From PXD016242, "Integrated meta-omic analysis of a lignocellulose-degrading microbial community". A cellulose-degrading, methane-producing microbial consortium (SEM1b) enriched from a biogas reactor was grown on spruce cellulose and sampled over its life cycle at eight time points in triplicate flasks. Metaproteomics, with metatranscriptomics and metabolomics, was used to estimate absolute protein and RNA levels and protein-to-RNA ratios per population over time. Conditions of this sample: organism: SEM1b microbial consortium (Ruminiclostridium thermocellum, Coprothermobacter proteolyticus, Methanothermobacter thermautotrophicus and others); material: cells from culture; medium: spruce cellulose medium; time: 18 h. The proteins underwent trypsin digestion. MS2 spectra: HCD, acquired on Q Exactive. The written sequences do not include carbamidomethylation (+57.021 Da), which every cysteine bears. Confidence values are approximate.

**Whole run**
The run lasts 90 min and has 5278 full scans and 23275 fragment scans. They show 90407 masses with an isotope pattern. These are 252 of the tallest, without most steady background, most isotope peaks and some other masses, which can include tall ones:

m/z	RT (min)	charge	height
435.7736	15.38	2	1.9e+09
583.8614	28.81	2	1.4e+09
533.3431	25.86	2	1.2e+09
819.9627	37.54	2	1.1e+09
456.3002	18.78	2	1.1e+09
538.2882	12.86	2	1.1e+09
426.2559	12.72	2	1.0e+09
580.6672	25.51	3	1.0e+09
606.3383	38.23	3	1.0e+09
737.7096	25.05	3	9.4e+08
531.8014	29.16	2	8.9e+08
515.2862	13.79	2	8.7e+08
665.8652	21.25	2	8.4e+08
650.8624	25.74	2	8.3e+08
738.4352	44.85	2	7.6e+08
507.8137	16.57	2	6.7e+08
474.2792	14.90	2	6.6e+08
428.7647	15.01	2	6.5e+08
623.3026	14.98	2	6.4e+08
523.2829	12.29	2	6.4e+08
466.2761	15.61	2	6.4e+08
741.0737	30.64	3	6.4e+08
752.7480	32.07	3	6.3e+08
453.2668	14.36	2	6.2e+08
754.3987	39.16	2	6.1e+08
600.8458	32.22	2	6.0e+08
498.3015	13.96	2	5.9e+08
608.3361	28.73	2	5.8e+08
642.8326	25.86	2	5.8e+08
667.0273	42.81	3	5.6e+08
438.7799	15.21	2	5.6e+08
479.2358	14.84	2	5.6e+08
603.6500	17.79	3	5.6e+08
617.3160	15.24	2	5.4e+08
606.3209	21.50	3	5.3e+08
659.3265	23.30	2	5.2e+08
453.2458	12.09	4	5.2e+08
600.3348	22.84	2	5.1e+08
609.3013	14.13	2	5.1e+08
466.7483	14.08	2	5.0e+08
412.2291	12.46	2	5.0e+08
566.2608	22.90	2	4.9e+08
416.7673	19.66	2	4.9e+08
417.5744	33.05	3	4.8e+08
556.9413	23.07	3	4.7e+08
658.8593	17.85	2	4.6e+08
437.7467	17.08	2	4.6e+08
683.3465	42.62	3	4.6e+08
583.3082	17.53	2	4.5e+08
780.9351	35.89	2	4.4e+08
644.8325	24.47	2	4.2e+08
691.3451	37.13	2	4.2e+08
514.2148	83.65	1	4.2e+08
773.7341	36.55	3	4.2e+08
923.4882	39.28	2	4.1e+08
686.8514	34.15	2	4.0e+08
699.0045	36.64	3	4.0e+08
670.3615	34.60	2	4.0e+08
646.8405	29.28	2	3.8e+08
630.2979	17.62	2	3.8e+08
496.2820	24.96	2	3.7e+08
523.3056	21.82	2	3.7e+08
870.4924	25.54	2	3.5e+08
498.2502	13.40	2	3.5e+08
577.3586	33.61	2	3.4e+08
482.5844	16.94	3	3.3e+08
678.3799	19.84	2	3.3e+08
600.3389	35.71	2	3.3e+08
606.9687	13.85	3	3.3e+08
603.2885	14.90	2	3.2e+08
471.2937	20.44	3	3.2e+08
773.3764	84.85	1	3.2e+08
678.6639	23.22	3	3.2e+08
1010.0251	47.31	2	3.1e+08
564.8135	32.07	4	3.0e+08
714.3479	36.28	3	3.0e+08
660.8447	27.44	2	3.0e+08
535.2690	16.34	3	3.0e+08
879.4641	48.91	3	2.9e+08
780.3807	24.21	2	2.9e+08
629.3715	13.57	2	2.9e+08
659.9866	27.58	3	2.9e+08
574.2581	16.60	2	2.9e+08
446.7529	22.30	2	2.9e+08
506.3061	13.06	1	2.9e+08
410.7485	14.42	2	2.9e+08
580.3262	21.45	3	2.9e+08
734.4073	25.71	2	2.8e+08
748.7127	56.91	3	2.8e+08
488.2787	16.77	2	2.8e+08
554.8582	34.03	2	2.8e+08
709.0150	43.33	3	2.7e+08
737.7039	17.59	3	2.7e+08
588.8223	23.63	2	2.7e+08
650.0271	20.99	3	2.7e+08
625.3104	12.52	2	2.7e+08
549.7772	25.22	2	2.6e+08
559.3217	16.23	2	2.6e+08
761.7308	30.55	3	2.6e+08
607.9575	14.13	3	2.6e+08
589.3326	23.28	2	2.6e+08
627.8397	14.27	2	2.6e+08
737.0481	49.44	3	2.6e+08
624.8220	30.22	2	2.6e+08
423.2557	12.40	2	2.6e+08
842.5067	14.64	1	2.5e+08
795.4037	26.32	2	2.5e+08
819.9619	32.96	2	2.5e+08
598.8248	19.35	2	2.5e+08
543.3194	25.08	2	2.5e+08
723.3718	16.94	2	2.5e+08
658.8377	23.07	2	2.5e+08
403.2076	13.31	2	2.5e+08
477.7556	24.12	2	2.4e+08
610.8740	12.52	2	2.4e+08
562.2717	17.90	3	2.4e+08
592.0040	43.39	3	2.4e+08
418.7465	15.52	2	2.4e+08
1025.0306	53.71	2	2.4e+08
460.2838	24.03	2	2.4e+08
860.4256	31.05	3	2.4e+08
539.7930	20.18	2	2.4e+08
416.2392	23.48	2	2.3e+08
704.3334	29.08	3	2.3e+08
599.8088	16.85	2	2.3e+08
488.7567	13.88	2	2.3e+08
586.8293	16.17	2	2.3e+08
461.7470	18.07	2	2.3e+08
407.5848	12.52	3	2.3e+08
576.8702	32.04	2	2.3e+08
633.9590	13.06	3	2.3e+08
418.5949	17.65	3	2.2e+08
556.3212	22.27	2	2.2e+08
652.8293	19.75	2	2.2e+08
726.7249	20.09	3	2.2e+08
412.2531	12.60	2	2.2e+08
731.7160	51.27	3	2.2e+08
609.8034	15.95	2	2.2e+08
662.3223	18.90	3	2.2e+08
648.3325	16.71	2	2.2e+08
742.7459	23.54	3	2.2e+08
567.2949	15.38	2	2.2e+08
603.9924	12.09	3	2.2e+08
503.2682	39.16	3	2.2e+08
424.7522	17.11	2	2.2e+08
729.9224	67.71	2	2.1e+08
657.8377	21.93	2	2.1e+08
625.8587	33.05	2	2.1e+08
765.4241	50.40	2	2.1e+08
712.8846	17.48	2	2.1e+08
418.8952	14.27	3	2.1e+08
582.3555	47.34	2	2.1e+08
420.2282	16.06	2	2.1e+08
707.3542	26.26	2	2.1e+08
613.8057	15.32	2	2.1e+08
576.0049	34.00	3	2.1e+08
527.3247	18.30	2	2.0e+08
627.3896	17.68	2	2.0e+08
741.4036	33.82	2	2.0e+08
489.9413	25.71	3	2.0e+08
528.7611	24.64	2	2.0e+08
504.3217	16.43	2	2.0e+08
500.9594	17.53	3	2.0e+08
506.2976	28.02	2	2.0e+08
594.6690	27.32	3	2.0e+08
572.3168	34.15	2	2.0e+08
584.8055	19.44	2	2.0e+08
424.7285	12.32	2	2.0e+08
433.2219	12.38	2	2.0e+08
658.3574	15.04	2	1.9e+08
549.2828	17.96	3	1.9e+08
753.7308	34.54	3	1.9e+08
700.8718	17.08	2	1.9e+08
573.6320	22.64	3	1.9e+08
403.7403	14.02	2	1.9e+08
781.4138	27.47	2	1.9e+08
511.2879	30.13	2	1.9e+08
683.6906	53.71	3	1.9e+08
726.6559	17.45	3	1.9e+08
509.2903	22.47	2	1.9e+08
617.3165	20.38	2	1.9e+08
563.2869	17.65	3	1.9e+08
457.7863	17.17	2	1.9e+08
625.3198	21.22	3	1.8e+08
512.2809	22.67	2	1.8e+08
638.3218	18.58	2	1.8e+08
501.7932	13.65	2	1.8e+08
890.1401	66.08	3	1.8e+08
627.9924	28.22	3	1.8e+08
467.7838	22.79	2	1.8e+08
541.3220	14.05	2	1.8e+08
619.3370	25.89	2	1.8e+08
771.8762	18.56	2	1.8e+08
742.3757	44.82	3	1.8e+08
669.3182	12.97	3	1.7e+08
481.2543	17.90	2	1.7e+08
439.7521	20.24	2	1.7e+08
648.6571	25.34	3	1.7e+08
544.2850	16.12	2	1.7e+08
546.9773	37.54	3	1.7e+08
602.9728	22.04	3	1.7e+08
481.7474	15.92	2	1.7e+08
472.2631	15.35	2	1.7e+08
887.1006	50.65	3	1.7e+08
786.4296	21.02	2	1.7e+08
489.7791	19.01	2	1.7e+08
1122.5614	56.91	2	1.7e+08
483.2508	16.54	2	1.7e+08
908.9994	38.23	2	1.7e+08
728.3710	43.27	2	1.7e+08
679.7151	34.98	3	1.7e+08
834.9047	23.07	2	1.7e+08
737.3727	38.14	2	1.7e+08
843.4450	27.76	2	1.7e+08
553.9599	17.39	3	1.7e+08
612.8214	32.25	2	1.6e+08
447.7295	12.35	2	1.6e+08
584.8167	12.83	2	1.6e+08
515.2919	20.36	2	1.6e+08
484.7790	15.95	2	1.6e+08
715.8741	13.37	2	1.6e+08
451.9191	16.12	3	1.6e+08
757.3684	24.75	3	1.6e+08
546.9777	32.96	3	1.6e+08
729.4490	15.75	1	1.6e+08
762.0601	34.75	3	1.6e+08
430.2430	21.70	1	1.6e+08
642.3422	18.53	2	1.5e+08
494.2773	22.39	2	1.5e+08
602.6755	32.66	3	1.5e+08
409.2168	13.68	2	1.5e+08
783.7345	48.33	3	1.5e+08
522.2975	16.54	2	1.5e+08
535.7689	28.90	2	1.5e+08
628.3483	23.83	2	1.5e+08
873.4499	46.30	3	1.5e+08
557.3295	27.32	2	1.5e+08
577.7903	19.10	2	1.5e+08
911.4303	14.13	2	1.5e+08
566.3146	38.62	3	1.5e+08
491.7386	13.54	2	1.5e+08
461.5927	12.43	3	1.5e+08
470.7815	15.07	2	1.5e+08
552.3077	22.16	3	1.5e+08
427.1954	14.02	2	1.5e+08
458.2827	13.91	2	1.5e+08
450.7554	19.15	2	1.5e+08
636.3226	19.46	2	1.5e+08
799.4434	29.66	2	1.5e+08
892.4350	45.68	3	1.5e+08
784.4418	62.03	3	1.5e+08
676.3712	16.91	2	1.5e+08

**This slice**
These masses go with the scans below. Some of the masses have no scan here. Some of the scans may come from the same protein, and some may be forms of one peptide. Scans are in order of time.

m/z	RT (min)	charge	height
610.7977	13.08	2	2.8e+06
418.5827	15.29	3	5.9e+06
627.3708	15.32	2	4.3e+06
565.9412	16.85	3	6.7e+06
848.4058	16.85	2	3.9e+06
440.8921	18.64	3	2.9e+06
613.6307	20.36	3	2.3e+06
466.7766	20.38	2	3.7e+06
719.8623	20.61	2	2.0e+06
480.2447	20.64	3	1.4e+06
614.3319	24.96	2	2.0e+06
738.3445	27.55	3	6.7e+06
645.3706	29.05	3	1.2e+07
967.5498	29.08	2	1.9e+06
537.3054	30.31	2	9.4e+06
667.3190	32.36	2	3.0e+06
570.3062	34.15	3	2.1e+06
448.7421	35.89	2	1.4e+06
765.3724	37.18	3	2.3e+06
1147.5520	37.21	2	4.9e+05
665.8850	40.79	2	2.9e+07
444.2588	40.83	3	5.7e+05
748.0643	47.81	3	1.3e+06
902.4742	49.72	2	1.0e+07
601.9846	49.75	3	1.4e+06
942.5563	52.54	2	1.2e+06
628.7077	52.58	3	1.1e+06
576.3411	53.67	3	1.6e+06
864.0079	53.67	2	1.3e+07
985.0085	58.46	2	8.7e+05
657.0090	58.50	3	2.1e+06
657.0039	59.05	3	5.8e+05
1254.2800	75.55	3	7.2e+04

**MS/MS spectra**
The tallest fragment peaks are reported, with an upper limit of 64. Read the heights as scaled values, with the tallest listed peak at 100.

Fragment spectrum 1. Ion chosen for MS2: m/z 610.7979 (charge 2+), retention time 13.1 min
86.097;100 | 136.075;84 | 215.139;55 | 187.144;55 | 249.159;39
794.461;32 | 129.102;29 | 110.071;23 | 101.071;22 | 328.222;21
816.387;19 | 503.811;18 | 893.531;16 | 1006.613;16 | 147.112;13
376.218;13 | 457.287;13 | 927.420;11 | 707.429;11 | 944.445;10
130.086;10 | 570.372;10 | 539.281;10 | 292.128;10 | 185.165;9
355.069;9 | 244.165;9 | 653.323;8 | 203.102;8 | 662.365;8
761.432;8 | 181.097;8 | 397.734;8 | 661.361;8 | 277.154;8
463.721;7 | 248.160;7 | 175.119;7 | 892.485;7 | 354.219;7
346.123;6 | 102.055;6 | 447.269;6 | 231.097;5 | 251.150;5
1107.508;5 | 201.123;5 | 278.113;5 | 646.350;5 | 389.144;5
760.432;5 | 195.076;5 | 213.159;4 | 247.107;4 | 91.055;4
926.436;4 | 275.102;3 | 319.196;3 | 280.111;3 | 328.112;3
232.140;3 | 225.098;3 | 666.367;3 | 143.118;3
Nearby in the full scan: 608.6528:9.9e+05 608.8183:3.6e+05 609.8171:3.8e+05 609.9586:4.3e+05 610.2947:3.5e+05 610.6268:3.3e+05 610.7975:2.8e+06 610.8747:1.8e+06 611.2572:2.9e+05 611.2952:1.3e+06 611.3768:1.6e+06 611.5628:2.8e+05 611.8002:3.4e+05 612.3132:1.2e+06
Suggested sequence: IYQYNYGATK (99%)
Matched peaks:
y1: 147.112
y2: 248.160
y3: 319.196
y4: 376.218
y5: 539.281
y6: 653.323
y7: 816.387
y8: 944.445
y9: 1107.508
b2: 277.154
y1-H2O: 129.102
y1-NH3: 130.086
y8-H2O: 926.436
y8-NH3: 927.420
y8-H2O²⁺: 463.721
a2: 249.159
internal-YN: 278.113
internal-YQ: 292.128
imm(L/I): 86.097
imm(Q): 101.071
imm(Y): 136.075
Apparently also in the isolation window: TILVSHLGRPK, 2+, precursor 610.87. Ions: b2 215.139, y2 244.165, b3 328.222, y4 457.287, y5 570.372, y6 707.429, y7 794.461, y8 893.531, y9 1006.613

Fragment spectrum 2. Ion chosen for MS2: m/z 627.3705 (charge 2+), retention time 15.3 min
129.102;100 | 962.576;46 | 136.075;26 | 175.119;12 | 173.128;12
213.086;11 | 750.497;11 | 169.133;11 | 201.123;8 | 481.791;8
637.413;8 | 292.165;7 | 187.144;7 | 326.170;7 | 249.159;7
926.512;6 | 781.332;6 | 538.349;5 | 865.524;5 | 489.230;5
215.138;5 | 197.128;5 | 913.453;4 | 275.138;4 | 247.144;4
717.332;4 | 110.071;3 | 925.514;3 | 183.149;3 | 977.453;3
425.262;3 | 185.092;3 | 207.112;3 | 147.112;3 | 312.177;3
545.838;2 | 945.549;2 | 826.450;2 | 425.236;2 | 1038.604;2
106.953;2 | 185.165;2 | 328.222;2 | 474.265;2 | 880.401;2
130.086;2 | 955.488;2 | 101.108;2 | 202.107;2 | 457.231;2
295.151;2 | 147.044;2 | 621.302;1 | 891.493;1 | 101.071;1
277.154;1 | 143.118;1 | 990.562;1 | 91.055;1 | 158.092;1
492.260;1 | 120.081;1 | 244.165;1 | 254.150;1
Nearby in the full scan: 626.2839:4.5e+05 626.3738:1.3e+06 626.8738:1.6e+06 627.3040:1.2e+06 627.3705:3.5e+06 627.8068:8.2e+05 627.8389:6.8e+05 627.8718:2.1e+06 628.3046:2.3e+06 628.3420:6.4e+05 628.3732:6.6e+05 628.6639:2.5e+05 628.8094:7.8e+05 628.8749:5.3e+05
Suggested sequence: YKPDIVLLHR (99%)
Matched peaks:
y1: 175.119
y2: 312.177
y3: 425.262
y4: 538.349
y5: 637.413
y6: 750.497
y7: 865.524
y8: 962.576
y8²⁺: 481.791
y9²⁺: 545.838
b2: 292.165
y1-NH3: 158.092
y2-NH3: 295.151
y8-NH3: 945.549
b2-NH3: 275.138
internal-PDI: 326.170
internal-PDIV: 425.236
imm(K): 101.108
imm(H): 110.071
imm(Y): 136.075

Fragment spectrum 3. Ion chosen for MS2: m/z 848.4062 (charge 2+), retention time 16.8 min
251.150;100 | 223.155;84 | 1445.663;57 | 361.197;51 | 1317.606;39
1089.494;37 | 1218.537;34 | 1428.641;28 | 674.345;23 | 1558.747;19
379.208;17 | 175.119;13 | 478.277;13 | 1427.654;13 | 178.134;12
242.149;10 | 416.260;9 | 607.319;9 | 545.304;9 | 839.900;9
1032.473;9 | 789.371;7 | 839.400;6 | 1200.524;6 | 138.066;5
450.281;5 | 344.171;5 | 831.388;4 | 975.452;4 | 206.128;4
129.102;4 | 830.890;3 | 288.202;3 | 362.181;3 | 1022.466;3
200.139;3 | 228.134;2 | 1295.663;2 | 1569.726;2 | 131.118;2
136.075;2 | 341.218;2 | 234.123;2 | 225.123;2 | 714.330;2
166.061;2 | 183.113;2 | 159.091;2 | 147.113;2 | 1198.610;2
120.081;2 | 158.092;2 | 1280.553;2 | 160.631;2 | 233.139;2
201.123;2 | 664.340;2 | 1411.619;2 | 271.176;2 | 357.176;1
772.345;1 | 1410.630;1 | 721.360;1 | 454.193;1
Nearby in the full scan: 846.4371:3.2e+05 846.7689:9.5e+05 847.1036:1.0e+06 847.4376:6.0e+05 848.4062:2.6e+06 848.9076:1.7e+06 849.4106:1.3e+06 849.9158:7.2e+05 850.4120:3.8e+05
Suggested sequence: HLQVEGGWDEEQLR (99%)
Matched peaks:
y1: 175.119
y2: 288.202
y3: 416.260
y4: 545.304
y5: 674.345
y6: 789.371
y7: 975.452
y8: 1032.473
y9: 1089.494
y10: 1218.537
y11: 1317.606
y12: 1445.663
y13: 1558.747
b2: 251.150
b3: 379.208
b4: 478.277
b5: 607.319
b6: 664.340
b7: 721.360
b9: 1022.466
b11: 1280.553
y1-NH3: 158.092
y2-NH3: 271.176
y6-NH3: 772.345
y10-H2O: 1200.524
y12-H2O: 1427.654
y12-NH3: 1428.641
y12-H2O²⁺: 714.330
b2-H2O: 233.139
b3-H2O: 361.197
b3-NH3: 362.181
a2: 223.155
a4: 450.281
p-H2O²⁺: 839.400
p-NH3²⁺: 839.900
internal-QV-CO: 200.139
internal-QV: 228.134
internal-LQ: 242.149
internal-LQV: 341.218
internal-QVE: 357.176
imm(W): 159.091

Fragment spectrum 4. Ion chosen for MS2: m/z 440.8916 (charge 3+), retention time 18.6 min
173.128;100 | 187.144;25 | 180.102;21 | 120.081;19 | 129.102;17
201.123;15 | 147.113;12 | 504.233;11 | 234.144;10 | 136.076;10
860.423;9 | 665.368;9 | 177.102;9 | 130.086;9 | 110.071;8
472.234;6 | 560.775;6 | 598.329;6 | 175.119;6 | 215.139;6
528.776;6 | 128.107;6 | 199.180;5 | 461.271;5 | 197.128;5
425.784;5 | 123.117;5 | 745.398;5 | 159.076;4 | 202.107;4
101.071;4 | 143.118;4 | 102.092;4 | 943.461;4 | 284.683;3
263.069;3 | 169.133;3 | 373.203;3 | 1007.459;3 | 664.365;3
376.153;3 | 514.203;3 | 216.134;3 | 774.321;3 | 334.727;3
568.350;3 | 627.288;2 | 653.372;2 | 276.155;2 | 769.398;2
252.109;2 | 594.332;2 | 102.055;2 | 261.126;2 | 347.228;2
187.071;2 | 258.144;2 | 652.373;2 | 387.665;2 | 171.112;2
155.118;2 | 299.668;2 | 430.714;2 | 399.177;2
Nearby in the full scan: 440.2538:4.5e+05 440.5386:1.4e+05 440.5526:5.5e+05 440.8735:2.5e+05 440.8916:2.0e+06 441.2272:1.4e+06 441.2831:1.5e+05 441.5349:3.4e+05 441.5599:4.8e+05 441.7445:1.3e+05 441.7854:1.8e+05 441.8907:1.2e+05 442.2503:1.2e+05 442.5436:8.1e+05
Suggested sequence: SLIM[Oxidation]DFHNLSK (99%)
Matched peaks:
y1: 147.113
y2: 234.144
y3: 347.228
y4: 461.271
y5: 598.329
y5²⁺: 299.668
y6: 745.398
y6²⁺: 373.203
y7: 860.423
y7²⁺: 430.714
y8: 1007.459
y8²⁺: 504.233
y9²⁺: 560.775
b2: 201.123
y1-H2O: 129.102
y1-NH3: 130.086
y2-H2O: 216.134
y8-CH4SO: 943.461
y8-CH4SO²⁺: 472.234
y9-CH4SO²⁺: 528.776
a2: 173.128
internal-HN: 252.109
internal-IM[Oxidation]: 261.126
internal-M[Oxidation]D: 263.069
internal-IM[Oxidation]D: 376.153
internal-FHN: 399.177
internal-DFHN: 514.203
imm(H): 110.071
imm(F): 120.081

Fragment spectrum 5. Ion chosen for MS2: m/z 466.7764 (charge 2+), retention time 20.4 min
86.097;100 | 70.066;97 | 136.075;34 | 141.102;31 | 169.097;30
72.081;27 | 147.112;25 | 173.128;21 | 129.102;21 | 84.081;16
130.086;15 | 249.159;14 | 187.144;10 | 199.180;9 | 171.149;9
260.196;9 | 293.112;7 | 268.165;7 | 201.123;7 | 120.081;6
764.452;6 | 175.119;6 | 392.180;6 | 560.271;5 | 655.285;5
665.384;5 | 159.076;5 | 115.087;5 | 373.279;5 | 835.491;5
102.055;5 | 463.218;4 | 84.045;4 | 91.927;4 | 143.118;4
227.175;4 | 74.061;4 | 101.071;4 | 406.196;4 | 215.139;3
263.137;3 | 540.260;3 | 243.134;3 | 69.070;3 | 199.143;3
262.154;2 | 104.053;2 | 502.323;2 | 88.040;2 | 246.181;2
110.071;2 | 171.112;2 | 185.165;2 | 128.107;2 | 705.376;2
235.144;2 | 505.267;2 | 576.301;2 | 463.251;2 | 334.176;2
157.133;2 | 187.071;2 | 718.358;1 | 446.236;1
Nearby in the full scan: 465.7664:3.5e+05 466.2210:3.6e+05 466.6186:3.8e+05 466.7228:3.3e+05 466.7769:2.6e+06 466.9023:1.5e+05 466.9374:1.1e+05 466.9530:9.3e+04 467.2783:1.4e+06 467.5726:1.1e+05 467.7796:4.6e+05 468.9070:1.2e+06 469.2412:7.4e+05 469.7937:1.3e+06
Suggested sequence: PAVYEILK (99%)
Matched peaks:
y1: 147.112
y2: 260.196
y3: 373.279
y4: 502.323
y5: 665.384
y6: 764.452
y7: 835.491
b2: 169.097
b3: 268.165
b5: 560.271
y1-H2O: 129.102
y1-NH3: 130.086
a2: 141.102
internal-AV-CO: 143.118
internal-AV: 171.112
internal-IL-CO: 199.180
internal-EI-CO: 215.139
internal-IL: 227.175
internal-VY-CO: 235.144
internal-EI: 243.134
internal-VY: 263.137
internal-YE: 293.112
internal-AVY: 334.176
internal-VYE: 392.180
internal-YEI: 406.196
internal-AVYE: 463.218
internal-VYEI: 505.267
imm(P): 70.066
imm(V): 72.081
imm(E-H2O): 84.045
imm(K-NH3): 84.081
imm(L/I): 86.097
imm(E): 102.055
imm(Y): 136.075

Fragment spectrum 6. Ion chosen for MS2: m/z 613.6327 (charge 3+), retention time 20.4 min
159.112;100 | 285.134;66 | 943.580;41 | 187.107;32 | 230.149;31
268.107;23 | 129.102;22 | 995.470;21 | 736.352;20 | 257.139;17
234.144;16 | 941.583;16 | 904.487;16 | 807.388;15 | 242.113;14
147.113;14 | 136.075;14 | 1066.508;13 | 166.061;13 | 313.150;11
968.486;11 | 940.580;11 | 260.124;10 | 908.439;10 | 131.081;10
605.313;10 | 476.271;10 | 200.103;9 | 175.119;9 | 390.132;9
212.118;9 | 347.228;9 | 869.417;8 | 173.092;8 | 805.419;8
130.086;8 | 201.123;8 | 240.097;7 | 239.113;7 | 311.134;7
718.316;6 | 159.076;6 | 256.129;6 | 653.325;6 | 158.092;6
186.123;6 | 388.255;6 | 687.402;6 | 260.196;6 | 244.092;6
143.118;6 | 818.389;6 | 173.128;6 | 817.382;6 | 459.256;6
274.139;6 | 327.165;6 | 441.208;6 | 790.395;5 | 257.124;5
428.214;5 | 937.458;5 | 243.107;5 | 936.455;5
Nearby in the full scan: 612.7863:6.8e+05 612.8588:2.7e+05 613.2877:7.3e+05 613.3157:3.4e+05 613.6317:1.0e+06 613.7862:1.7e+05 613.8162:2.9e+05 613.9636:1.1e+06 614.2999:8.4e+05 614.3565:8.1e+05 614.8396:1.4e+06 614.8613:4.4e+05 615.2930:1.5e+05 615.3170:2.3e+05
Suggested sequence: SVSATAQQASTAMEEISK (99%)
Matched peaks:
y1: 147.113
y2: 234.144
y3: 347.228
y4: 476.271
y5: 605.313
y6: 736.352
y7: 807.388
y8: 908.439
y9: 995.470
y10: 1066.508
b2: 187.107
b3: 274.139
y1-H2O: 129.102
y1-NH3: 130.086
b3-H2O: 256.129
b4-H2O: 327.165
b5-H2O: 428.214
a2: 159.112
internal-SAT-H2O: 242.113
internal-SAT: 260.124
internal-MEE: 390.132

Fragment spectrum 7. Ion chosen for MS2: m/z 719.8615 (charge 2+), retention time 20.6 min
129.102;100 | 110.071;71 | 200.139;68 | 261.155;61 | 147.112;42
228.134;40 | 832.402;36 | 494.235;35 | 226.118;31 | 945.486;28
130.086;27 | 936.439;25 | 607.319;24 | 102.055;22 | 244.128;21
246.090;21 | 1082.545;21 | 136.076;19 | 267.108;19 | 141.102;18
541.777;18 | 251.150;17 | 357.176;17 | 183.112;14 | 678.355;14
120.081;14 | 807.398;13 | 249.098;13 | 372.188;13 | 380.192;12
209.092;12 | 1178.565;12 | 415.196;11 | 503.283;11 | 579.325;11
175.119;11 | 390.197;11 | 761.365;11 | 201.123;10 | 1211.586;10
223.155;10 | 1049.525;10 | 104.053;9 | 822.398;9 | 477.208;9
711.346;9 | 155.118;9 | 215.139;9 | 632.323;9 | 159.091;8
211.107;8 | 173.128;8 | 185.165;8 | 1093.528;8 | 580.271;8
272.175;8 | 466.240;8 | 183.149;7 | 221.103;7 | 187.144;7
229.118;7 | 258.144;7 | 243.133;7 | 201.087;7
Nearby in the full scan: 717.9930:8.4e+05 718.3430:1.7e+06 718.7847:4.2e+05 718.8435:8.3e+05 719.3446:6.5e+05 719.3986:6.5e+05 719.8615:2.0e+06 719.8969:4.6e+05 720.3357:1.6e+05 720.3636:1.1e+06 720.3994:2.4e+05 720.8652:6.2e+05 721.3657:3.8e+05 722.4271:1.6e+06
Suggested sequence: NLEHLAEELENK (99%)
Matched peaks:
y1: 147.112
y2: 261.155
y3: 390.197
y4: 503.283
y5: 632.323
y6: 761.365
y7: 832.402
y8: 945.486
y9: 1082.545
y9²⁺: 541.777
y10: 1211.586
b2: 228.134
b3: 357.176
b4: 494.235
b5: 607.319
b6: 678.355
b7: 807.398
b8: 936.439
b9: 1049.525
b10: 1178.565
y1-H2O: 129.102
y1-NH3: 130.086
y2-NH3: 244.128
y3-H2O: 372.188
b2-NH3: 211.107
b4-NH3: 477.208
a2: 200.139
a4: 466.240
a5: 579.325
p-NH3²⁺: 711.346
internal-AE: 201.087
internal-LE-CO: 215.139
internal-HL-CO: 223.155
internal-LE: 243.133
internal-EH-H2O: 249.098
internal-HL: 251.150
internal-EH: 267.108
internal-LEH: 380.192
imm(E): 102.055
imm(H): 110.071

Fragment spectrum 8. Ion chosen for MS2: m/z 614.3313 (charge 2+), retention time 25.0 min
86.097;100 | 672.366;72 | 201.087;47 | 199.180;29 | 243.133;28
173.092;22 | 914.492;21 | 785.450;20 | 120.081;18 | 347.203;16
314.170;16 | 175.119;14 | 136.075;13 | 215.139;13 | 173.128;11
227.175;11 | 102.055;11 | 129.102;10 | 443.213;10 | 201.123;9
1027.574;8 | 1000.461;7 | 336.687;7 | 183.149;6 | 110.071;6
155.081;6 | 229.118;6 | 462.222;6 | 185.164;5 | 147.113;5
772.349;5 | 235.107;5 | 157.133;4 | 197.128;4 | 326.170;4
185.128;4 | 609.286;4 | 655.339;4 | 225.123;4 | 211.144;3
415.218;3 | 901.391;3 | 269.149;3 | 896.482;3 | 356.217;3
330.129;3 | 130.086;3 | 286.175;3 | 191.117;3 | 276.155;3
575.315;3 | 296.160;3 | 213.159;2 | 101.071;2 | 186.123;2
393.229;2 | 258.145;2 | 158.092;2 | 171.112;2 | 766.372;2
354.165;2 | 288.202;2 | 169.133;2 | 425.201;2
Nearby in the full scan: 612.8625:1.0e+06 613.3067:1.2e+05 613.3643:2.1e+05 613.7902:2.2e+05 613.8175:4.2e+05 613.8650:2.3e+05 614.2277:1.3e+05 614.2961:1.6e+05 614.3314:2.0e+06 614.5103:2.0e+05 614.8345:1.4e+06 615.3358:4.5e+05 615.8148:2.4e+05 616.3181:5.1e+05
Suggested sequence: AEIELPLDTAR (99%)
Matched peaks:
y1: 175.119
y3: 347.203
y5: 575.315
y6: 672.366
y6²⁺: 336.687
y7: 785.450
y7²⁺: 393.229
y8: 914.492
y9: 1027.574
b2: 201.087
b3: 314.170
b4: 443.213
y1-NH3: 158.092
y6-NH3: 655.339
y8-H2O: 896.482
b3-H2O: 296.160
b4-H2O: 425.201
a2: 173.092
a3: 286.175
a4: 415.218
internal-LP-CO: 183.149
internal-LD-CO: 201.123
internal-LP: 211.144
internal-EI-CO: 215.139
internal-EI-H2O: 225.123
internal-LD: 229.118
internal-EI: 243.133
internal-PLD: 326.170
internal-IEL: 356.217
imm(L/I): 86.097
imm(E): 102.055
Apparently also in the isolation window: LIVEYFGEEK, 2+, precursor 613.82. Ions: y1 147.113, b2 227.175, y2 276.155, y4 462.222, y5 609.286, y6 772.349, y7 901.391, y8 1000.461

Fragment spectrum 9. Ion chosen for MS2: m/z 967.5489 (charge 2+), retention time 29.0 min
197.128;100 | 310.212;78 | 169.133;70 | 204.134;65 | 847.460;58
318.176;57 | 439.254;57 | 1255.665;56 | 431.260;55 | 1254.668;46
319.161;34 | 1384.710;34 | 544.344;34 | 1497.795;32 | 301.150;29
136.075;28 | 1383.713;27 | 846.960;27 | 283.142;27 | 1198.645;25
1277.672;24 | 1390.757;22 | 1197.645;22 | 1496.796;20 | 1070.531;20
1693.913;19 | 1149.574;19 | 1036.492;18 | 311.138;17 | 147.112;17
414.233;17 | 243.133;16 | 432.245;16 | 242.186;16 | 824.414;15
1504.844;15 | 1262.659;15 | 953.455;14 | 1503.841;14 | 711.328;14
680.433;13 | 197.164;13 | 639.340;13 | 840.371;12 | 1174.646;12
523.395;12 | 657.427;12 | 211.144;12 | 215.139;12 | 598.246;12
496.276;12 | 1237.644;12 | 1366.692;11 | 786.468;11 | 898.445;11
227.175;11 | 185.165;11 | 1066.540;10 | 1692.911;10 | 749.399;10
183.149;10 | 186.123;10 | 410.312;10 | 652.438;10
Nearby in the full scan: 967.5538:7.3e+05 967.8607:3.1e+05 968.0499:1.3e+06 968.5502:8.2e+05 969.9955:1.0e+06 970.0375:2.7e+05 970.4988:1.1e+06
Suggested sequence: IAHVLDISVEAELGVIAGK (90%)
Matched peaks:
y1: 147.112
y2: 204.134
y6: 544.344
y7: 657.427
y8: 786.468
b12: 1277.672
b12²⁺: 639.340
b13: 1390.757
y2-H2O: 186.123

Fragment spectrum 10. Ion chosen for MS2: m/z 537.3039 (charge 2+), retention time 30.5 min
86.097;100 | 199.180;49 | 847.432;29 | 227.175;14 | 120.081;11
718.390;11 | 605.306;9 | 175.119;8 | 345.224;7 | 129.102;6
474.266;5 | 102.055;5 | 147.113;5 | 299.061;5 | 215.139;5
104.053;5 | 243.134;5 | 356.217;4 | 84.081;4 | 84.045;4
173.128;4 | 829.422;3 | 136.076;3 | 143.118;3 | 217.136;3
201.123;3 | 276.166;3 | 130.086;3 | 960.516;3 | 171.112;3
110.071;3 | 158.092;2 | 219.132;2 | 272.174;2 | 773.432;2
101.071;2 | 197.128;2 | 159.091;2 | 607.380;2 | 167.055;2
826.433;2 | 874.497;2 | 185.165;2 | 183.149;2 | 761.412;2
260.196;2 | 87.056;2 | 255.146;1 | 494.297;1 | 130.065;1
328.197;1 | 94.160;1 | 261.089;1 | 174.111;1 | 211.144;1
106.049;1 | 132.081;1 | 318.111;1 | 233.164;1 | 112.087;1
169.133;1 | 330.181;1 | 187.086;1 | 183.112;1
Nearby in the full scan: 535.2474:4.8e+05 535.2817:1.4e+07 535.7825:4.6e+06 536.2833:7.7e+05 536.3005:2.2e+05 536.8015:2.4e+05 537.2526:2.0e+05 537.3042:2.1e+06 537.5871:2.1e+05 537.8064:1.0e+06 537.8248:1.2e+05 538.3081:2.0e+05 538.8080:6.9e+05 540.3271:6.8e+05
Suggested sequence: LIELMEGLR (99%)
Matched peaks:
y1: 175.119
y3: 345.224
y4: 474.266
y5: 605.306
y6: 718.390
y7: 847.432
y8: 960.516
b2: 227.175
b3: 356.217
y1-NH3: 158.092
y3-NH3: 328.197
y7-H2O: 829.422
a2: 199.180
internal-GL-CO: 143.118
internal-GL: 171.112
internal-IE-CO: 215.139
internal-IE: 243.134
internal-ME: 261.089
internal-MEG: 318.111
imm(E-H2O): 84.045
imm(L/I): 86.097
imm(E): 102.055
imm(M): 104.053
imm(R-NH3): 112.087

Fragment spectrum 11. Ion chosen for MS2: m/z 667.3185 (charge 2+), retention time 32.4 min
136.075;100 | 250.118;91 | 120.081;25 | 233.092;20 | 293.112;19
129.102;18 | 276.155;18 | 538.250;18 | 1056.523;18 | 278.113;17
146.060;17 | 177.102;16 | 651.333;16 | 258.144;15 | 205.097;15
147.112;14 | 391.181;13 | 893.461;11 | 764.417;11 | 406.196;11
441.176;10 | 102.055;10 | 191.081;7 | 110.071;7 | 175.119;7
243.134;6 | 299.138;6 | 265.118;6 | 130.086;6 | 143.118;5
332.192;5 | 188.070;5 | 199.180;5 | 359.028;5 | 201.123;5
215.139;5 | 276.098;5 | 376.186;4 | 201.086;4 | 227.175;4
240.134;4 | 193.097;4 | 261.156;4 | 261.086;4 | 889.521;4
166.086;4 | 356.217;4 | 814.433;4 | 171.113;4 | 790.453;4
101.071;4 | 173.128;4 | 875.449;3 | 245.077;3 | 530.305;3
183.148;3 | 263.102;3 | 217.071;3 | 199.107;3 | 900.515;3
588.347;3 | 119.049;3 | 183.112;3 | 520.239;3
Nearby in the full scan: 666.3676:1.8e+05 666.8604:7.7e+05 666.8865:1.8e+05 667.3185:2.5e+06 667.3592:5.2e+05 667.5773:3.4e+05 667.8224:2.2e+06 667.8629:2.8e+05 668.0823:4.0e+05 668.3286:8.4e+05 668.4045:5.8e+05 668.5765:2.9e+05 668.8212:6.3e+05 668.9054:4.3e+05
Suggested sequence: NYYEILFDEK (99%)
Matched peaks:
y1: 147.112
y2: 276.155
y3: 391.181
y4: 538.250
y5: 651.333
y6: 764.417
y7: 893.461
y8: 1056.523
b2: 278.113
b3: 441.176
y1-H2O: 129.102
y1-NH3: 130.086
y2-H2O: 258.144
y4-H2O: 520.239
y7-H2O: 875.449
b2-NH3: 261.086
a2: 250.118
internal-IL-CO: 199.180
internal-EI-CO: 215.139
internal-IL: 227.175
internal-EI: 243.134
internal-DE: 245.077
internal-FD: 263.102
internal-YE-CO: 265.118
internal-YE: 293.112
internal-EIL: 356.217
internal-LFD: 376.186
internal-YEI: 406.196
imm(E): 102.055
imm(F): 120.081
imm(Y): 136.075

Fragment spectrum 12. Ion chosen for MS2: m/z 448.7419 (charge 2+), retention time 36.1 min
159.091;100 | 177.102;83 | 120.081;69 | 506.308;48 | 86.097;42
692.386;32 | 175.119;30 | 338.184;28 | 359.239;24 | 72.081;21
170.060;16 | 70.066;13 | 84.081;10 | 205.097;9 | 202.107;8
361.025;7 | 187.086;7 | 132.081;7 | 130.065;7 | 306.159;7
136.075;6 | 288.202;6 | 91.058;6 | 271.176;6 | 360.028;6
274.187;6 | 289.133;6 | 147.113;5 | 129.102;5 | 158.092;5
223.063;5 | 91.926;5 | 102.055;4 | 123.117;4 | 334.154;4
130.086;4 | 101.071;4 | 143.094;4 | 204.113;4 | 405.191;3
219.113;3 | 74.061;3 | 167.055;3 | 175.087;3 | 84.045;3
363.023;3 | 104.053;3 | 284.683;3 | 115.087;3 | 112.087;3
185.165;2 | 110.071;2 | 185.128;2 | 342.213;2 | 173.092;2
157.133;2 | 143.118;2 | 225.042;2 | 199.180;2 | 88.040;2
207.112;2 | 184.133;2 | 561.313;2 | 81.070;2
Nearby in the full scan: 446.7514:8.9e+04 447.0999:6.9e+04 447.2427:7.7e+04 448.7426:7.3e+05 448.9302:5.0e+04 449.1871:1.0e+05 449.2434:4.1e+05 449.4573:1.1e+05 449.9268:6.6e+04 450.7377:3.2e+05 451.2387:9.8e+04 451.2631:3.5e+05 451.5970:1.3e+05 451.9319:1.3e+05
Suggested sequence: GFWFALR (99%)
Matched peaks:
y1: 175.119
y2: 288.202
y3: 359.239
y4: 506.308
y5: 692.386
b2: 205.097
y1-NH3: 158.092
y2-NH3: 271.176
y3-NH3: 342.213
y5-NH3²⁺: 338.184
b2-H2O: 187.086
a2: 177.102
internal-AL-CO: 157.133
internal-AL: 185.128
internal-FA: 219.113
internal-FW-CO: 306.159
internal-FW: 334.154
internal-WFA: 405.191
imm(L/I): 86.097
imm(R-NH3): 112.087
imm(F): 120.081
imm(W): 159.091

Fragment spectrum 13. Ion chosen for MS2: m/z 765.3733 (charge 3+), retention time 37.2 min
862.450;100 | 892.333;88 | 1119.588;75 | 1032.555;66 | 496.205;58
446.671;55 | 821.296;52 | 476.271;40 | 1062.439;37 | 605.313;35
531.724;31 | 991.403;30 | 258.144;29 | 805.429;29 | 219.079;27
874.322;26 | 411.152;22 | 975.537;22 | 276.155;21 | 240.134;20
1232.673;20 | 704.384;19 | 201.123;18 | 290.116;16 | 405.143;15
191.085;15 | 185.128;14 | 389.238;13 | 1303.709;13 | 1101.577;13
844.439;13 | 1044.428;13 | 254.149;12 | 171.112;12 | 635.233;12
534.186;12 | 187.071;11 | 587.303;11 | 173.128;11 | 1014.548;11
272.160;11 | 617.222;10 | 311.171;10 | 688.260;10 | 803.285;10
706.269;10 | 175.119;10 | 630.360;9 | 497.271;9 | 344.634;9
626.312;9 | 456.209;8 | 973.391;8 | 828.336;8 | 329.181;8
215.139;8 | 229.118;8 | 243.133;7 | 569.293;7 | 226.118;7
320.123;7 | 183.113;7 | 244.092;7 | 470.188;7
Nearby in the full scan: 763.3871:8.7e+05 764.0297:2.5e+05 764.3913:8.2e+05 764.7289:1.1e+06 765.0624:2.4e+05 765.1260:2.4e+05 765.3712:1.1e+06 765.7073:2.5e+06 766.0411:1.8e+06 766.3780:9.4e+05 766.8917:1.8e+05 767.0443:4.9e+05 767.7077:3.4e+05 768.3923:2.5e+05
Suggested sequence: M[Oxidation]AADETADAVAISGLGTVESIEK (99%)
Matched peaks:
y2: 276.155
y3: 389.238
y4: 476.271
y5: 605.313
y6: 704.384
y7: 805.429
y8: 862.450
y9: 975.537
y10: 1032.555
y11: 1119.588
y12: 1232.673
y13: 1303.709
b2: 219.079
b3: 290.116
b4: 405.143
b5: 534.186
b6: 635.233
b7: 706.269
b8: 821.296
b9: 892.333
b10: 991.403
b11: 1062.439
y2-H2O: 258.144
y5-H2O: 587.303
y8-H2O: 844.439
y10-H2O: 1014.548
y11-H2O: 1101.577
b3-CH4SO: 226.118
b5-CH4SO: 470.188
b6-H2O: 617.222
b7-H2O: 688.260
b8-H2O: 803.285
b9-CH4SO: 828.336
b9-H2O: 874.322
b10-H2O: 973.391
b11-H2O: 1044.428
a2: 191.085
internal-AV: 171.112
internal-IS-CO: 173.128
internal-IS-H2O: 183.113
internal-AI: 185.128
internal-AD: 187.071
internal-IS: 201.123
internal-IE-CO: 215.139
internal-VE: 229.118
internal-IE: 243.133
internal-AIS-H2O: 254.149
internal-AIS: 272.160
internal-AISG: 329.181

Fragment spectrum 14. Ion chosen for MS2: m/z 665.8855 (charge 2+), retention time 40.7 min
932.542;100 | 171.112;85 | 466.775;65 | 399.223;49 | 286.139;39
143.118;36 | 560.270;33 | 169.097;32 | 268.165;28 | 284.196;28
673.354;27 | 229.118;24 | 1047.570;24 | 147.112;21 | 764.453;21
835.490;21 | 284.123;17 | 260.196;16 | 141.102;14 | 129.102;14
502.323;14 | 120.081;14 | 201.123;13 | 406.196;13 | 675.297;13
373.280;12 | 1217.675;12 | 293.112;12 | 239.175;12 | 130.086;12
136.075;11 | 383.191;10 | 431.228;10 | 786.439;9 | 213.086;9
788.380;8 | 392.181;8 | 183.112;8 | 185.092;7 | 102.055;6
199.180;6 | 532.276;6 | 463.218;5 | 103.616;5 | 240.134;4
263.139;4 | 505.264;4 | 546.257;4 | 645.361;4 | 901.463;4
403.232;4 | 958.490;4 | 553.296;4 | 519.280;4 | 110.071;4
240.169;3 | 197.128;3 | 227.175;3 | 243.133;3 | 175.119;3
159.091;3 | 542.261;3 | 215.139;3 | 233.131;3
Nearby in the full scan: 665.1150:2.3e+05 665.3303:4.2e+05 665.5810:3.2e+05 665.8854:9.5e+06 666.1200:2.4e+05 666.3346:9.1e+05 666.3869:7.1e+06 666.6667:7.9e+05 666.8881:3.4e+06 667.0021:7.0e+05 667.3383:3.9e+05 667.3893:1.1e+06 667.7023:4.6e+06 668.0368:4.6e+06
Against scan 5, the neutral mass is about 398.22 Da heavier. Recurring here: scan 5's y1, y2, y3, y4, y6 and y7. Shifted by that mass: scan 5's b5 to 958.490 (b9 here).
Suggested sequence: LGLDPAVYEILK (99%)
Matched peaks:
y1: 147.112
y2: 260.196
y3: 373.280
y4: 502.323
y6: 764.453
y7: 835.490
y8: 932.542
y8²⁺: 466.775
y9: 1047.570
y11: 1217.675
b2: 171.112
b3: 284.196
b4: 399.223
b9: 958.490
y1-H2O: 129.102
y1-NH3: 130.086
a2: 143.118
internal-PA-CO: 141.102
internal-PA: 169.097
internal-DP-CO: 185.092
internal-IL-CO: 199.180
internal-LD-CO: 201.123
internal-DP: 213.086
internal-EI-CO: 215.139
internal-IL: 227.175
internal-LD: 229.118
internal-EI: 243.133
internal-VY: 263.139
internal-PAV: 268.165
internal-DPA: 284.123
internal-GLD: 286.139
internal-YE: 293.112
internal-GLDP: 383.191
internal-VYE: 392.181
internal-YEI: 406.196
internal-PAVY: 431.228
internal-AVYE: 463.218
internal-VYEI: 505.264
internal-YEIL: 519.280
internal-PAVYE: 560.270
internal-PAVYEI: 673.354
imm(E): 102.055
imm(Y): 136.075

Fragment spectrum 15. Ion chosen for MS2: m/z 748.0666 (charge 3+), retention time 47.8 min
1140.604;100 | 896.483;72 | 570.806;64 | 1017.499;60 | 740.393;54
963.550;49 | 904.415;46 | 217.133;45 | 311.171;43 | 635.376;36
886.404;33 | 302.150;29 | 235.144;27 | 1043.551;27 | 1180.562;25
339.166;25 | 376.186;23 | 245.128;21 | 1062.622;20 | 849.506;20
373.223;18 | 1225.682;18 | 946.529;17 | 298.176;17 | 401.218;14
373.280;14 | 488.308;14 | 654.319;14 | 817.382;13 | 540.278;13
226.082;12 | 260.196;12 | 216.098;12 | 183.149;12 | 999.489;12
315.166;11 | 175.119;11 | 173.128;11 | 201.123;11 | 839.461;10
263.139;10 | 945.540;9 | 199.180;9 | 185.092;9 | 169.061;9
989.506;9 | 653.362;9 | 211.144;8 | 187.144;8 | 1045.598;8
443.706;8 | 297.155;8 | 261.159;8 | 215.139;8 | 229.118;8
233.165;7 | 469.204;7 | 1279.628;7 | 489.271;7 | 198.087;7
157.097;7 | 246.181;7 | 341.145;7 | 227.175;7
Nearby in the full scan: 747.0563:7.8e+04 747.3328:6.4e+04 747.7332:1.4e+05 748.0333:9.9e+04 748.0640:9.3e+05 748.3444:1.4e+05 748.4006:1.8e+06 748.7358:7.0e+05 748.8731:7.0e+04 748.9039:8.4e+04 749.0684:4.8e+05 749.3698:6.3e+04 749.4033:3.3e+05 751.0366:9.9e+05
Suggested sequence: KPNEQGYSIYVNTIFDLIK (99%)
Matched peaks:
y2: 260.196
y3: 373.280
y3²⁺: 187.144
y4: 488.308
y5: 635.376
y7: 849.506
y8: 963.550
y9: 1062.622
y10: 1225.682
b6: 654.319
b7: 817.382
b8: 904.415
b9: 1017.499
b10: 1180.562
b11: 1279.628
y8-H2O: 945.540
y8-NH3: 946.529
y9-NH3: 1045.598
b8-H2O: 886.404
b8-H2O²⁺: 443.706
b9-H2O: 999.489
a9: 989.506
internal-VNT-H2O: 297.155
internal-VNT: 315.166
internal-PNE: 341.145
internal-IFD: 376.186
internal-PNEQ: 469.204
internal-IFDL: 489.271

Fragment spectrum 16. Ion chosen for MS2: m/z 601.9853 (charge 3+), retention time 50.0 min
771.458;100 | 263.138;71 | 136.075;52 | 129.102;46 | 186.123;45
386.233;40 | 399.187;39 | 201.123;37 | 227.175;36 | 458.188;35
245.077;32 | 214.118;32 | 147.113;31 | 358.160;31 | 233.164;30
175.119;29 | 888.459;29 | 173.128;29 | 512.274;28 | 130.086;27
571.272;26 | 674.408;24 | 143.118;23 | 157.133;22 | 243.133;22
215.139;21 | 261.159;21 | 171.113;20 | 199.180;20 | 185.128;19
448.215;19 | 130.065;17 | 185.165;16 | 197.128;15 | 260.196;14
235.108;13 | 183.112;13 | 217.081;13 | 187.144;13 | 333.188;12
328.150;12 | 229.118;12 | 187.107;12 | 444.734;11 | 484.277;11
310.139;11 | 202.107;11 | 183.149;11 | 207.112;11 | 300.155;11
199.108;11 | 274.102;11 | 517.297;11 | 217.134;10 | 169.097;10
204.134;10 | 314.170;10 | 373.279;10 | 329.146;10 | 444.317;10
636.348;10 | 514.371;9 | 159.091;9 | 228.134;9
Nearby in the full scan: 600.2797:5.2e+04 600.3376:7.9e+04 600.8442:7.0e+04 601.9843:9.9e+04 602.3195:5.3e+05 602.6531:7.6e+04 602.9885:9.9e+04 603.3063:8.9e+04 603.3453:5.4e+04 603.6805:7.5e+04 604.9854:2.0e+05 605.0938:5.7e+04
Suggested sequence: NVDELFSDIPTEALLK (99%)
Matched peaks:
y1: 147.113
y2: 260.196
y3: 373.279
y3²⁺: 187.144
y4: 444.317
y6: 674.408
y7: 771.458
y7²⁺: 386.233
b2: 214.118
b3: 329.146
b4: 458.188
b5: 571.272
y1-H2O: 129.102
y1-NH3: 130.086
a2: 186.123
internal-PTE-H2O: 310.139
internal-EAL: 314.170
internal-PTE: 328.150
internal-DEL: 358.160
internal-PTEA: 399.187
internal-PTEAL: 512.274

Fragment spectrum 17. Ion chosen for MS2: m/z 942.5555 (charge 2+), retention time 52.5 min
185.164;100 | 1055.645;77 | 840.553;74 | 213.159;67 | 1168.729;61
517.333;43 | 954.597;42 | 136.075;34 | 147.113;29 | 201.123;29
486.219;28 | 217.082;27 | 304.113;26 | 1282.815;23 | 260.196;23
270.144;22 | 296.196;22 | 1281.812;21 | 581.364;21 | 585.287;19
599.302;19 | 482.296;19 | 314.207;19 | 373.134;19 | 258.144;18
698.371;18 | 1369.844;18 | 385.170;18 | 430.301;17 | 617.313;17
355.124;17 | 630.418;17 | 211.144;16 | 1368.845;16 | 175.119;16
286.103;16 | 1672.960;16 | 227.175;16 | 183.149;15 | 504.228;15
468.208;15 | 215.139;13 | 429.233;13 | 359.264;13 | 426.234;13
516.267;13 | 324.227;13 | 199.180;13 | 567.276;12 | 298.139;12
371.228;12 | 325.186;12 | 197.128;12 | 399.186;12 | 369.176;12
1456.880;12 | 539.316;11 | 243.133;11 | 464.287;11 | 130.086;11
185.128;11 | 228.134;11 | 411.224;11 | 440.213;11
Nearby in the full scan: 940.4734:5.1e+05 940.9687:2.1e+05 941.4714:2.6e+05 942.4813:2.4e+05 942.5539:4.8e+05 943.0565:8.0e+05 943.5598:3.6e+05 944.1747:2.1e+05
Suggested sequence: LVTDSSLLTNPLLSAVIK (99%)
Matched peaks:
y1: 147.113
y2: 260.196
y3: 359.264
y4: 430.301
y5: 517.333
y6: 630.418
y8: 840.553
y9: 954.597
y10: 1055.645
y11: 1168.729
y12: 1281.812
y13: 1368.845
b2: 213.159
b3: 314.207
b4: 429.233
b5: 516.267
y1-NH3: 130.086
b3-H2O: 296.196
b4-H2O: 411.224
b6-H2O: 585.287
b7-H2O: 698.371
a2: 185.164
internal-PL-CO: 183.149
internal-LT-H2O: 197.128
internal-LL-CO: 199.180
internal-VT: 201.123
internal-PL: 211.144
internal-LT: 215.139
internal-TD: 217.082
internal-LL: 227.175
internal-SAV: 258.144
internal-TDS-H2O: 286.103
internal-TDS: 304.113
internal-PLL: 324.227
internal-NPL: 325.186
internal-LSAV: 371.228
internal-LTNP: 426.234
internal-PLLSA: 482.296
internal-PLLSAV: 581.364
y12 isotope: 1282.815
y13 isotope: 1369.844

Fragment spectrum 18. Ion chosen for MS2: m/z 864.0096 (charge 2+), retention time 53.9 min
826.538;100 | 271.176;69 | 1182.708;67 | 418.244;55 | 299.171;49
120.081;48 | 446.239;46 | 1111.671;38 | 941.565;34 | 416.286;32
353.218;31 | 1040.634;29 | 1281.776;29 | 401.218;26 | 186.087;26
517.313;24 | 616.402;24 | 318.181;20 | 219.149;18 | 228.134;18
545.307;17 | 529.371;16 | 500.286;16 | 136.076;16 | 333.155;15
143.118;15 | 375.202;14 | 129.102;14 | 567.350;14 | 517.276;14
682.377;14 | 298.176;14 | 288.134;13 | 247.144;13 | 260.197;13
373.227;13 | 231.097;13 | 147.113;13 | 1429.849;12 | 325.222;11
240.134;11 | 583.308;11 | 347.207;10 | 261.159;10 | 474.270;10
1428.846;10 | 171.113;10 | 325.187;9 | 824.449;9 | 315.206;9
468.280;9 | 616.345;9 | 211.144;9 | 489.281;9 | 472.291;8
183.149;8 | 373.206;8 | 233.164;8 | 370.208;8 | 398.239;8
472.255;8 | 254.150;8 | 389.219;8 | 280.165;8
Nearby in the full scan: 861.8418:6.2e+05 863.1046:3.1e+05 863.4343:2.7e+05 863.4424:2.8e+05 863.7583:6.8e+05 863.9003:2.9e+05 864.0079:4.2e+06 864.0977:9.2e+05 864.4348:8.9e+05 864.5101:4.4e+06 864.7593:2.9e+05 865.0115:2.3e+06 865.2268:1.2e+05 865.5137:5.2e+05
Suggested sequence: AGGLFVAAVDPLSLGVLK (99%)
Matched peaks:
y1: 147.113
y2: 260.197
y4: 416.286
y5: 529.371
y6: 616.402
y8: 826.538
y9: 941.565
y10: 1040.634
y11: 1111.671
y12: 1182.708
y13: 1281.776
y14: 1428.846
b3: 186.087
b4: 299.171
b5: 446.239
b6: 545.307
b7: 616.345
y1-H2O: 129.102
a4: 271.176
a5: 418.244
a6: 517.313
internal-GL-CO: 143.118
internal-GL: 171.113
internal-PL-CO: 183.149
internal-PL: 211.144
internal-FV-CO: 219.149
internal-GGL: 228.134
internal-LF-CO: 233.164
internal-FV: 247.144
internal-LF: 261.159
internal-PLS-H2O: 280.165
internal-PLS: 298.176
internal-GLF: 318.181
internal-GGLF: 375.202
internal-FVAA: 389.219
internal-PLSLG: 468.280
internal-PLSLGV: 567.350
imm(F): 120.081
y14 isotope: 1429.849

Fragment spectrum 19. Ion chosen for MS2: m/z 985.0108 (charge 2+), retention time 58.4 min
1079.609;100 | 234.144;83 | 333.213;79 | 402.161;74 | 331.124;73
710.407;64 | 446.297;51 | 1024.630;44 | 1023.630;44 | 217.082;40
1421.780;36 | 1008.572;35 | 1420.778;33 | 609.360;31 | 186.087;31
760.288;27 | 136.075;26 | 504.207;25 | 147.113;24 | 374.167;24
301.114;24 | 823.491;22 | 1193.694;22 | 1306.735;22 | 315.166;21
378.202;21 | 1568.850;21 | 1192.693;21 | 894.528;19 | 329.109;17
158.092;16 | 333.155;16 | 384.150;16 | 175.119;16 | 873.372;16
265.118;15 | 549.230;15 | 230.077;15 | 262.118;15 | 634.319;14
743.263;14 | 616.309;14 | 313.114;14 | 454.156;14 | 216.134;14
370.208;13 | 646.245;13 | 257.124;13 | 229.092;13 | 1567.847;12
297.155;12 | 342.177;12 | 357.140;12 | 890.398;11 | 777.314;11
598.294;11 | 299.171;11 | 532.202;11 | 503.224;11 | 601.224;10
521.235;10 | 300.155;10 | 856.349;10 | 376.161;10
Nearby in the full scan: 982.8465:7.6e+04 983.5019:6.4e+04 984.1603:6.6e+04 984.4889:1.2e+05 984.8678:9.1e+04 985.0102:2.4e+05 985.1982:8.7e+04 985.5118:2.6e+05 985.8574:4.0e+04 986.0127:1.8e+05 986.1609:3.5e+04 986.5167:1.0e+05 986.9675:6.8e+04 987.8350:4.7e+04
Suggested sequence: TDNAFNNIANAITYIVSK (90%)
Matched peaks:
y1: 147.113
y2: 234.144
y3: 333.213
y4: 446.297
y5: 609.360
y6: 710.407
y7: 823.491
y8: 894.528
y9: 1008.572
y10: 1079.609
y11: 1192.693
y12: 1306.735
y13: 1420.778
y14: 1567.847
b2: 217.082
b3: 331.124
b4: 402.161
b5: 549.230
b7: 777.314
b8: 890.398
y2-H2O: 216.134
b3-H2O: 313.114
b4-H2O: 384.150
b5-NH3: 532.202
b6-NH3: 646.245
b7-NH3: 760.288
b8-NH3: 873.372
a4: 374.167
a5: 521.235
internal-NA-CO: 158.092
internal-NA: 186.087
internal-NN: 229.092
internal-DN: 230.077
internal-ANA: 257.124
internal-FN: 262.118
internal-TY: 265.118
internal-NIA: 299.171
internal-DNA: 301.114
internal-NAF: 333.155
internal-NNI: 342.177
internal-IANA: 370.208
internal-FNN: 376.161
internal-ITY: 378.202
imm(Y): 136.075
y11 isotope: 1193.694
y13 isotope: 1421.780
y14 isotope: 1568.850

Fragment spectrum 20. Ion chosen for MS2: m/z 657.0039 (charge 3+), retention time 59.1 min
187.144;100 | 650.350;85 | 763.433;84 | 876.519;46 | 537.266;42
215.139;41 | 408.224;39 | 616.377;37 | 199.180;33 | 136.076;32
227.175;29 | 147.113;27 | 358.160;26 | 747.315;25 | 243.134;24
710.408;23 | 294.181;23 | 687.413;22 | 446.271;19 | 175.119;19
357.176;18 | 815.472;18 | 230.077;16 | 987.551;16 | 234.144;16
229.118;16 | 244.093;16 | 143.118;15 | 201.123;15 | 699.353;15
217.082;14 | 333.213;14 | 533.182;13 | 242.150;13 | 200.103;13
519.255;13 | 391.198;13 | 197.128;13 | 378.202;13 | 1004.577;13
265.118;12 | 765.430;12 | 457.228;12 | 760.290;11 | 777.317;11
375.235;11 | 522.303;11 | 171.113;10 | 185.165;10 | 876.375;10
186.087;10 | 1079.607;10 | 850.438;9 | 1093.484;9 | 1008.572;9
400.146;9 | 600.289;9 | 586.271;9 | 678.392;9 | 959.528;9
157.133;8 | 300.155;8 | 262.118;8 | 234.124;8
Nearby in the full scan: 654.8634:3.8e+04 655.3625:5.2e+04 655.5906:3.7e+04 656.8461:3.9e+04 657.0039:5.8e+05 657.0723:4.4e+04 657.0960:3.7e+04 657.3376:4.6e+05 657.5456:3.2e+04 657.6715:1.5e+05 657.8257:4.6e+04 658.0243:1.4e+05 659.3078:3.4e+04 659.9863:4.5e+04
The same neutral mass as scan 19, at another charge. The peaks in common include scan 19's b2, b7, y1, y2, y3, y6, y9 and y10.
Suggested sequence: TDNAFNNIANAITYIVSK (90%)
Matched peaks:
y1: 147.113
y2: 234.144
y3: 333.213
y6: 710.408
y9: 1008.572
y10: 1079.607
b2: 217.082
b7: 777.317
y4-NH3²⁺: 215.139
y8-H2O: 876.519
b7-NH3: 760.290
imm(Y): 136.076

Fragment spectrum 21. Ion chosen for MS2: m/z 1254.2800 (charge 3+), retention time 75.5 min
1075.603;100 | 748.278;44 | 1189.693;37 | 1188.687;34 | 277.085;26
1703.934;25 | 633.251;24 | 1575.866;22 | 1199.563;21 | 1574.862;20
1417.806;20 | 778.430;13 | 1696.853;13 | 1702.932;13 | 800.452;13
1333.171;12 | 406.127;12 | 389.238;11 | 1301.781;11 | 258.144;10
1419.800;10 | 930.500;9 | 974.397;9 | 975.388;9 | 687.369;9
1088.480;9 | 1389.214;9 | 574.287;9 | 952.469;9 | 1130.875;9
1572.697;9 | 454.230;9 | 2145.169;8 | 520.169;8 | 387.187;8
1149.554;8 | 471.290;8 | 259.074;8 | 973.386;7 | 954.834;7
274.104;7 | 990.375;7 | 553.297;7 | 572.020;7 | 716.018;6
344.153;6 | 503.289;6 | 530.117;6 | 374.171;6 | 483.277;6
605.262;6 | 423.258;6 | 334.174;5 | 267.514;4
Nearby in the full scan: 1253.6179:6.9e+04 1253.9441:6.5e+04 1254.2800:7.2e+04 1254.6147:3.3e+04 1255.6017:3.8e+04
Suggested sequence: no confident match

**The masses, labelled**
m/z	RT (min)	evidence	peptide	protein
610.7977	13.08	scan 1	IYQYNYGATK	fae-hps
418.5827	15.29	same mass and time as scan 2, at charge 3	YKPDIVLLHR	fae-hps
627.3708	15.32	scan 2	YKPDIVLLHR	fae-hps
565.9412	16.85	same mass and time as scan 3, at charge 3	HLQVEGGWDEEQLR	gcvPA
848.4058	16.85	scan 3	HLQVEGGWDEEQLR	gcvPA
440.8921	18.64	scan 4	SLIM[Oxidation]DFHNLSK	Methyl-accepting chemotaxis sensory transducer (A3DK72)
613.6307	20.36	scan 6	SVSATAQQASTAMEEISK	Methyl-accepting chemotaxis sensory transducer (A3DK72)
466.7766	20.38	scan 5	PAVYEILK	Glutamate dehydrogenase (A0A1H2QD09)
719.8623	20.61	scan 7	NLEHLAEELENK	Methyl-accepting chemotaxis sensory transducer (A3DK72)
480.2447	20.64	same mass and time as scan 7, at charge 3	NLEHLAEELENK	Methyl-accepting chemotaxis sensory transducer (A3DK72)
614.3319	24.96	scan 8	AEIELPLDTAR	Methyl-accepting chemotaxis sensory transducer with Cache sensor (A3DJU7)
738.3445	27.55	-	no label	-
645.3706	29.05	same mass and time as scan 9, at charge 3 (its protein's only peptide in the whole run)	IAHVLDISVEAELGVIAGK	Fructose-bisphosphate aldolase, class II (A0A1H2TRE1) (rests on one peptide)
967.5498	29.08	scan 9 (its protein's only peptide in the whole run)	IAHVLDISVEAELGVIAGK	Fructose-bisphosphate aldolase, class II (A0A1H2TRE1) (rests on one peptide)
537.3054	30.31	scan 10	LIELMEGLR	gcvPA
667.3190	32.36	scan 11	NYYEILFDEK	Binding-protein-dependent transport systems inner membrane component (A3DE72)
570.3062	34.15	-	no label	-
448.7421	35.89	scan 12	GFWFALR	Binding-protein-dependent transport systems inner membrane component (A3DE72)
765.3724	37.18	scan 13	M[Oxidation]AADETADAVAISGLGTVESIEK	fae-hps
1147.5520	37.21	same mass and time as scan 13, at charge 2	M[Oxidation]AADETADAVAISGLGTVESIEK	fae-hps
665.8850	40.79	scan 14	LGLDPAVYEILK	Glutamate dehydrogenase (A0A1H2QD09)
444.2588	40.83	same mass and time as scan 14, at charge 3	LGLDPAVYEILK	Glutamate dehydrogenase (A0A1H2QD09)
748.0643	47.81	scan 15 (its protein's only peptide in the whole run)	KPNEQGYSIYVNTIFDLIK	SGNH hydrolase-type esterase domain-containing protein (A3DF67) (rests on one peptide)
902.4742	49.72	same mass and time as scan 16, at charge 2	NVDELFSDIPTEALLK	gcvPA
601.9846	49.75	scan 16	NVDELFSDIPTEALLK	gcvPA
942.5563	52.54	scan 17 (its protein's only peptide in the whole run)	LVTDSSLLTNPLLSAVIK	Lipopolysaccharide biosynthesis protein (A3DHX0) (rests on one peptide)
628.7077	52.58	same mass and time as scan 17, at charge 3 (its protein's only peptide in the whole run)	LVTDSSLLTNPLLSAVIK	Lipopolysaccharide biosynthesis protein (A3DHX0) (rests on one peptide)
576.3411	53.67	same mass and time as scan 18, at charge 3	AGGLFVAAVDPLSLGVLK	gcvPA
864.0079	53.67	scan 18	AGGLFVAAVDPLSLGVLK	gcvPA
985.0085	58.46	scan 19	TDNAFNNIANAITYIVSK	Methyl-accepting chemotaxis sensory transducer (A3DK72)
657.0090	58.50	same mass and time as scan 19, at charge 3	TDNAFNNIANAITYIVSK	Methyl-accepting chemotaxis sensory transducer (A3DK72)
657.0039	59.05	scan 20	TDNAFNNIANAITYIVSK	Methyl-accepting chemotaxis sensory transducer (A3DK72)
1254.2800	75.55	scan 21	no label	-

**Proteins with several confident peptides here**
- Scans 1, 2 and 13: 3 peptides of Bifunctional enzyme Fae/Hps (fae-hps, O27518, Methanothermobacter thermautotrophicus). These scans cover residues 125-134, 245-267 and 298-307 of its 406 residues.
- Scans 3, 10, 16 and 18: 4 peptides of Probable glycine dehydrogenase (decarboxylating) subunit 1 (gcvPA, B5Y9D4, Coprothermobacter proteolyticus). These scans cover residues 22-37, 39-52, 229-246 and 427-435 of its 435 residues.
- Scans 4, 6, 7, 19 and 20: 4 peptides of Methyl-accepting chemotaxis sensory transducer (Cthe_3156, A3DK72, Acetivibrio thermocellus). These scans cover residues 107-117, 125-142, 322-339 and 398-409 of its 416 residues.
- Scans 5 and 14: 2 peptides of Glutamate dehydrogenase (SAMN05660923_00117, A0A1H2QD09, Tepidimicrobium xylanilyticum). These scans cover residues 23-34 of its 421 residues.
- Scans 11 and 12: 2 peptides of Binding-protein-dependent transport systems inner membrane component (Cthe_1019, A3DE72, Acetivibrio thermocellus). These scans cover residues 79-88 and 94-100 of its 327 residues.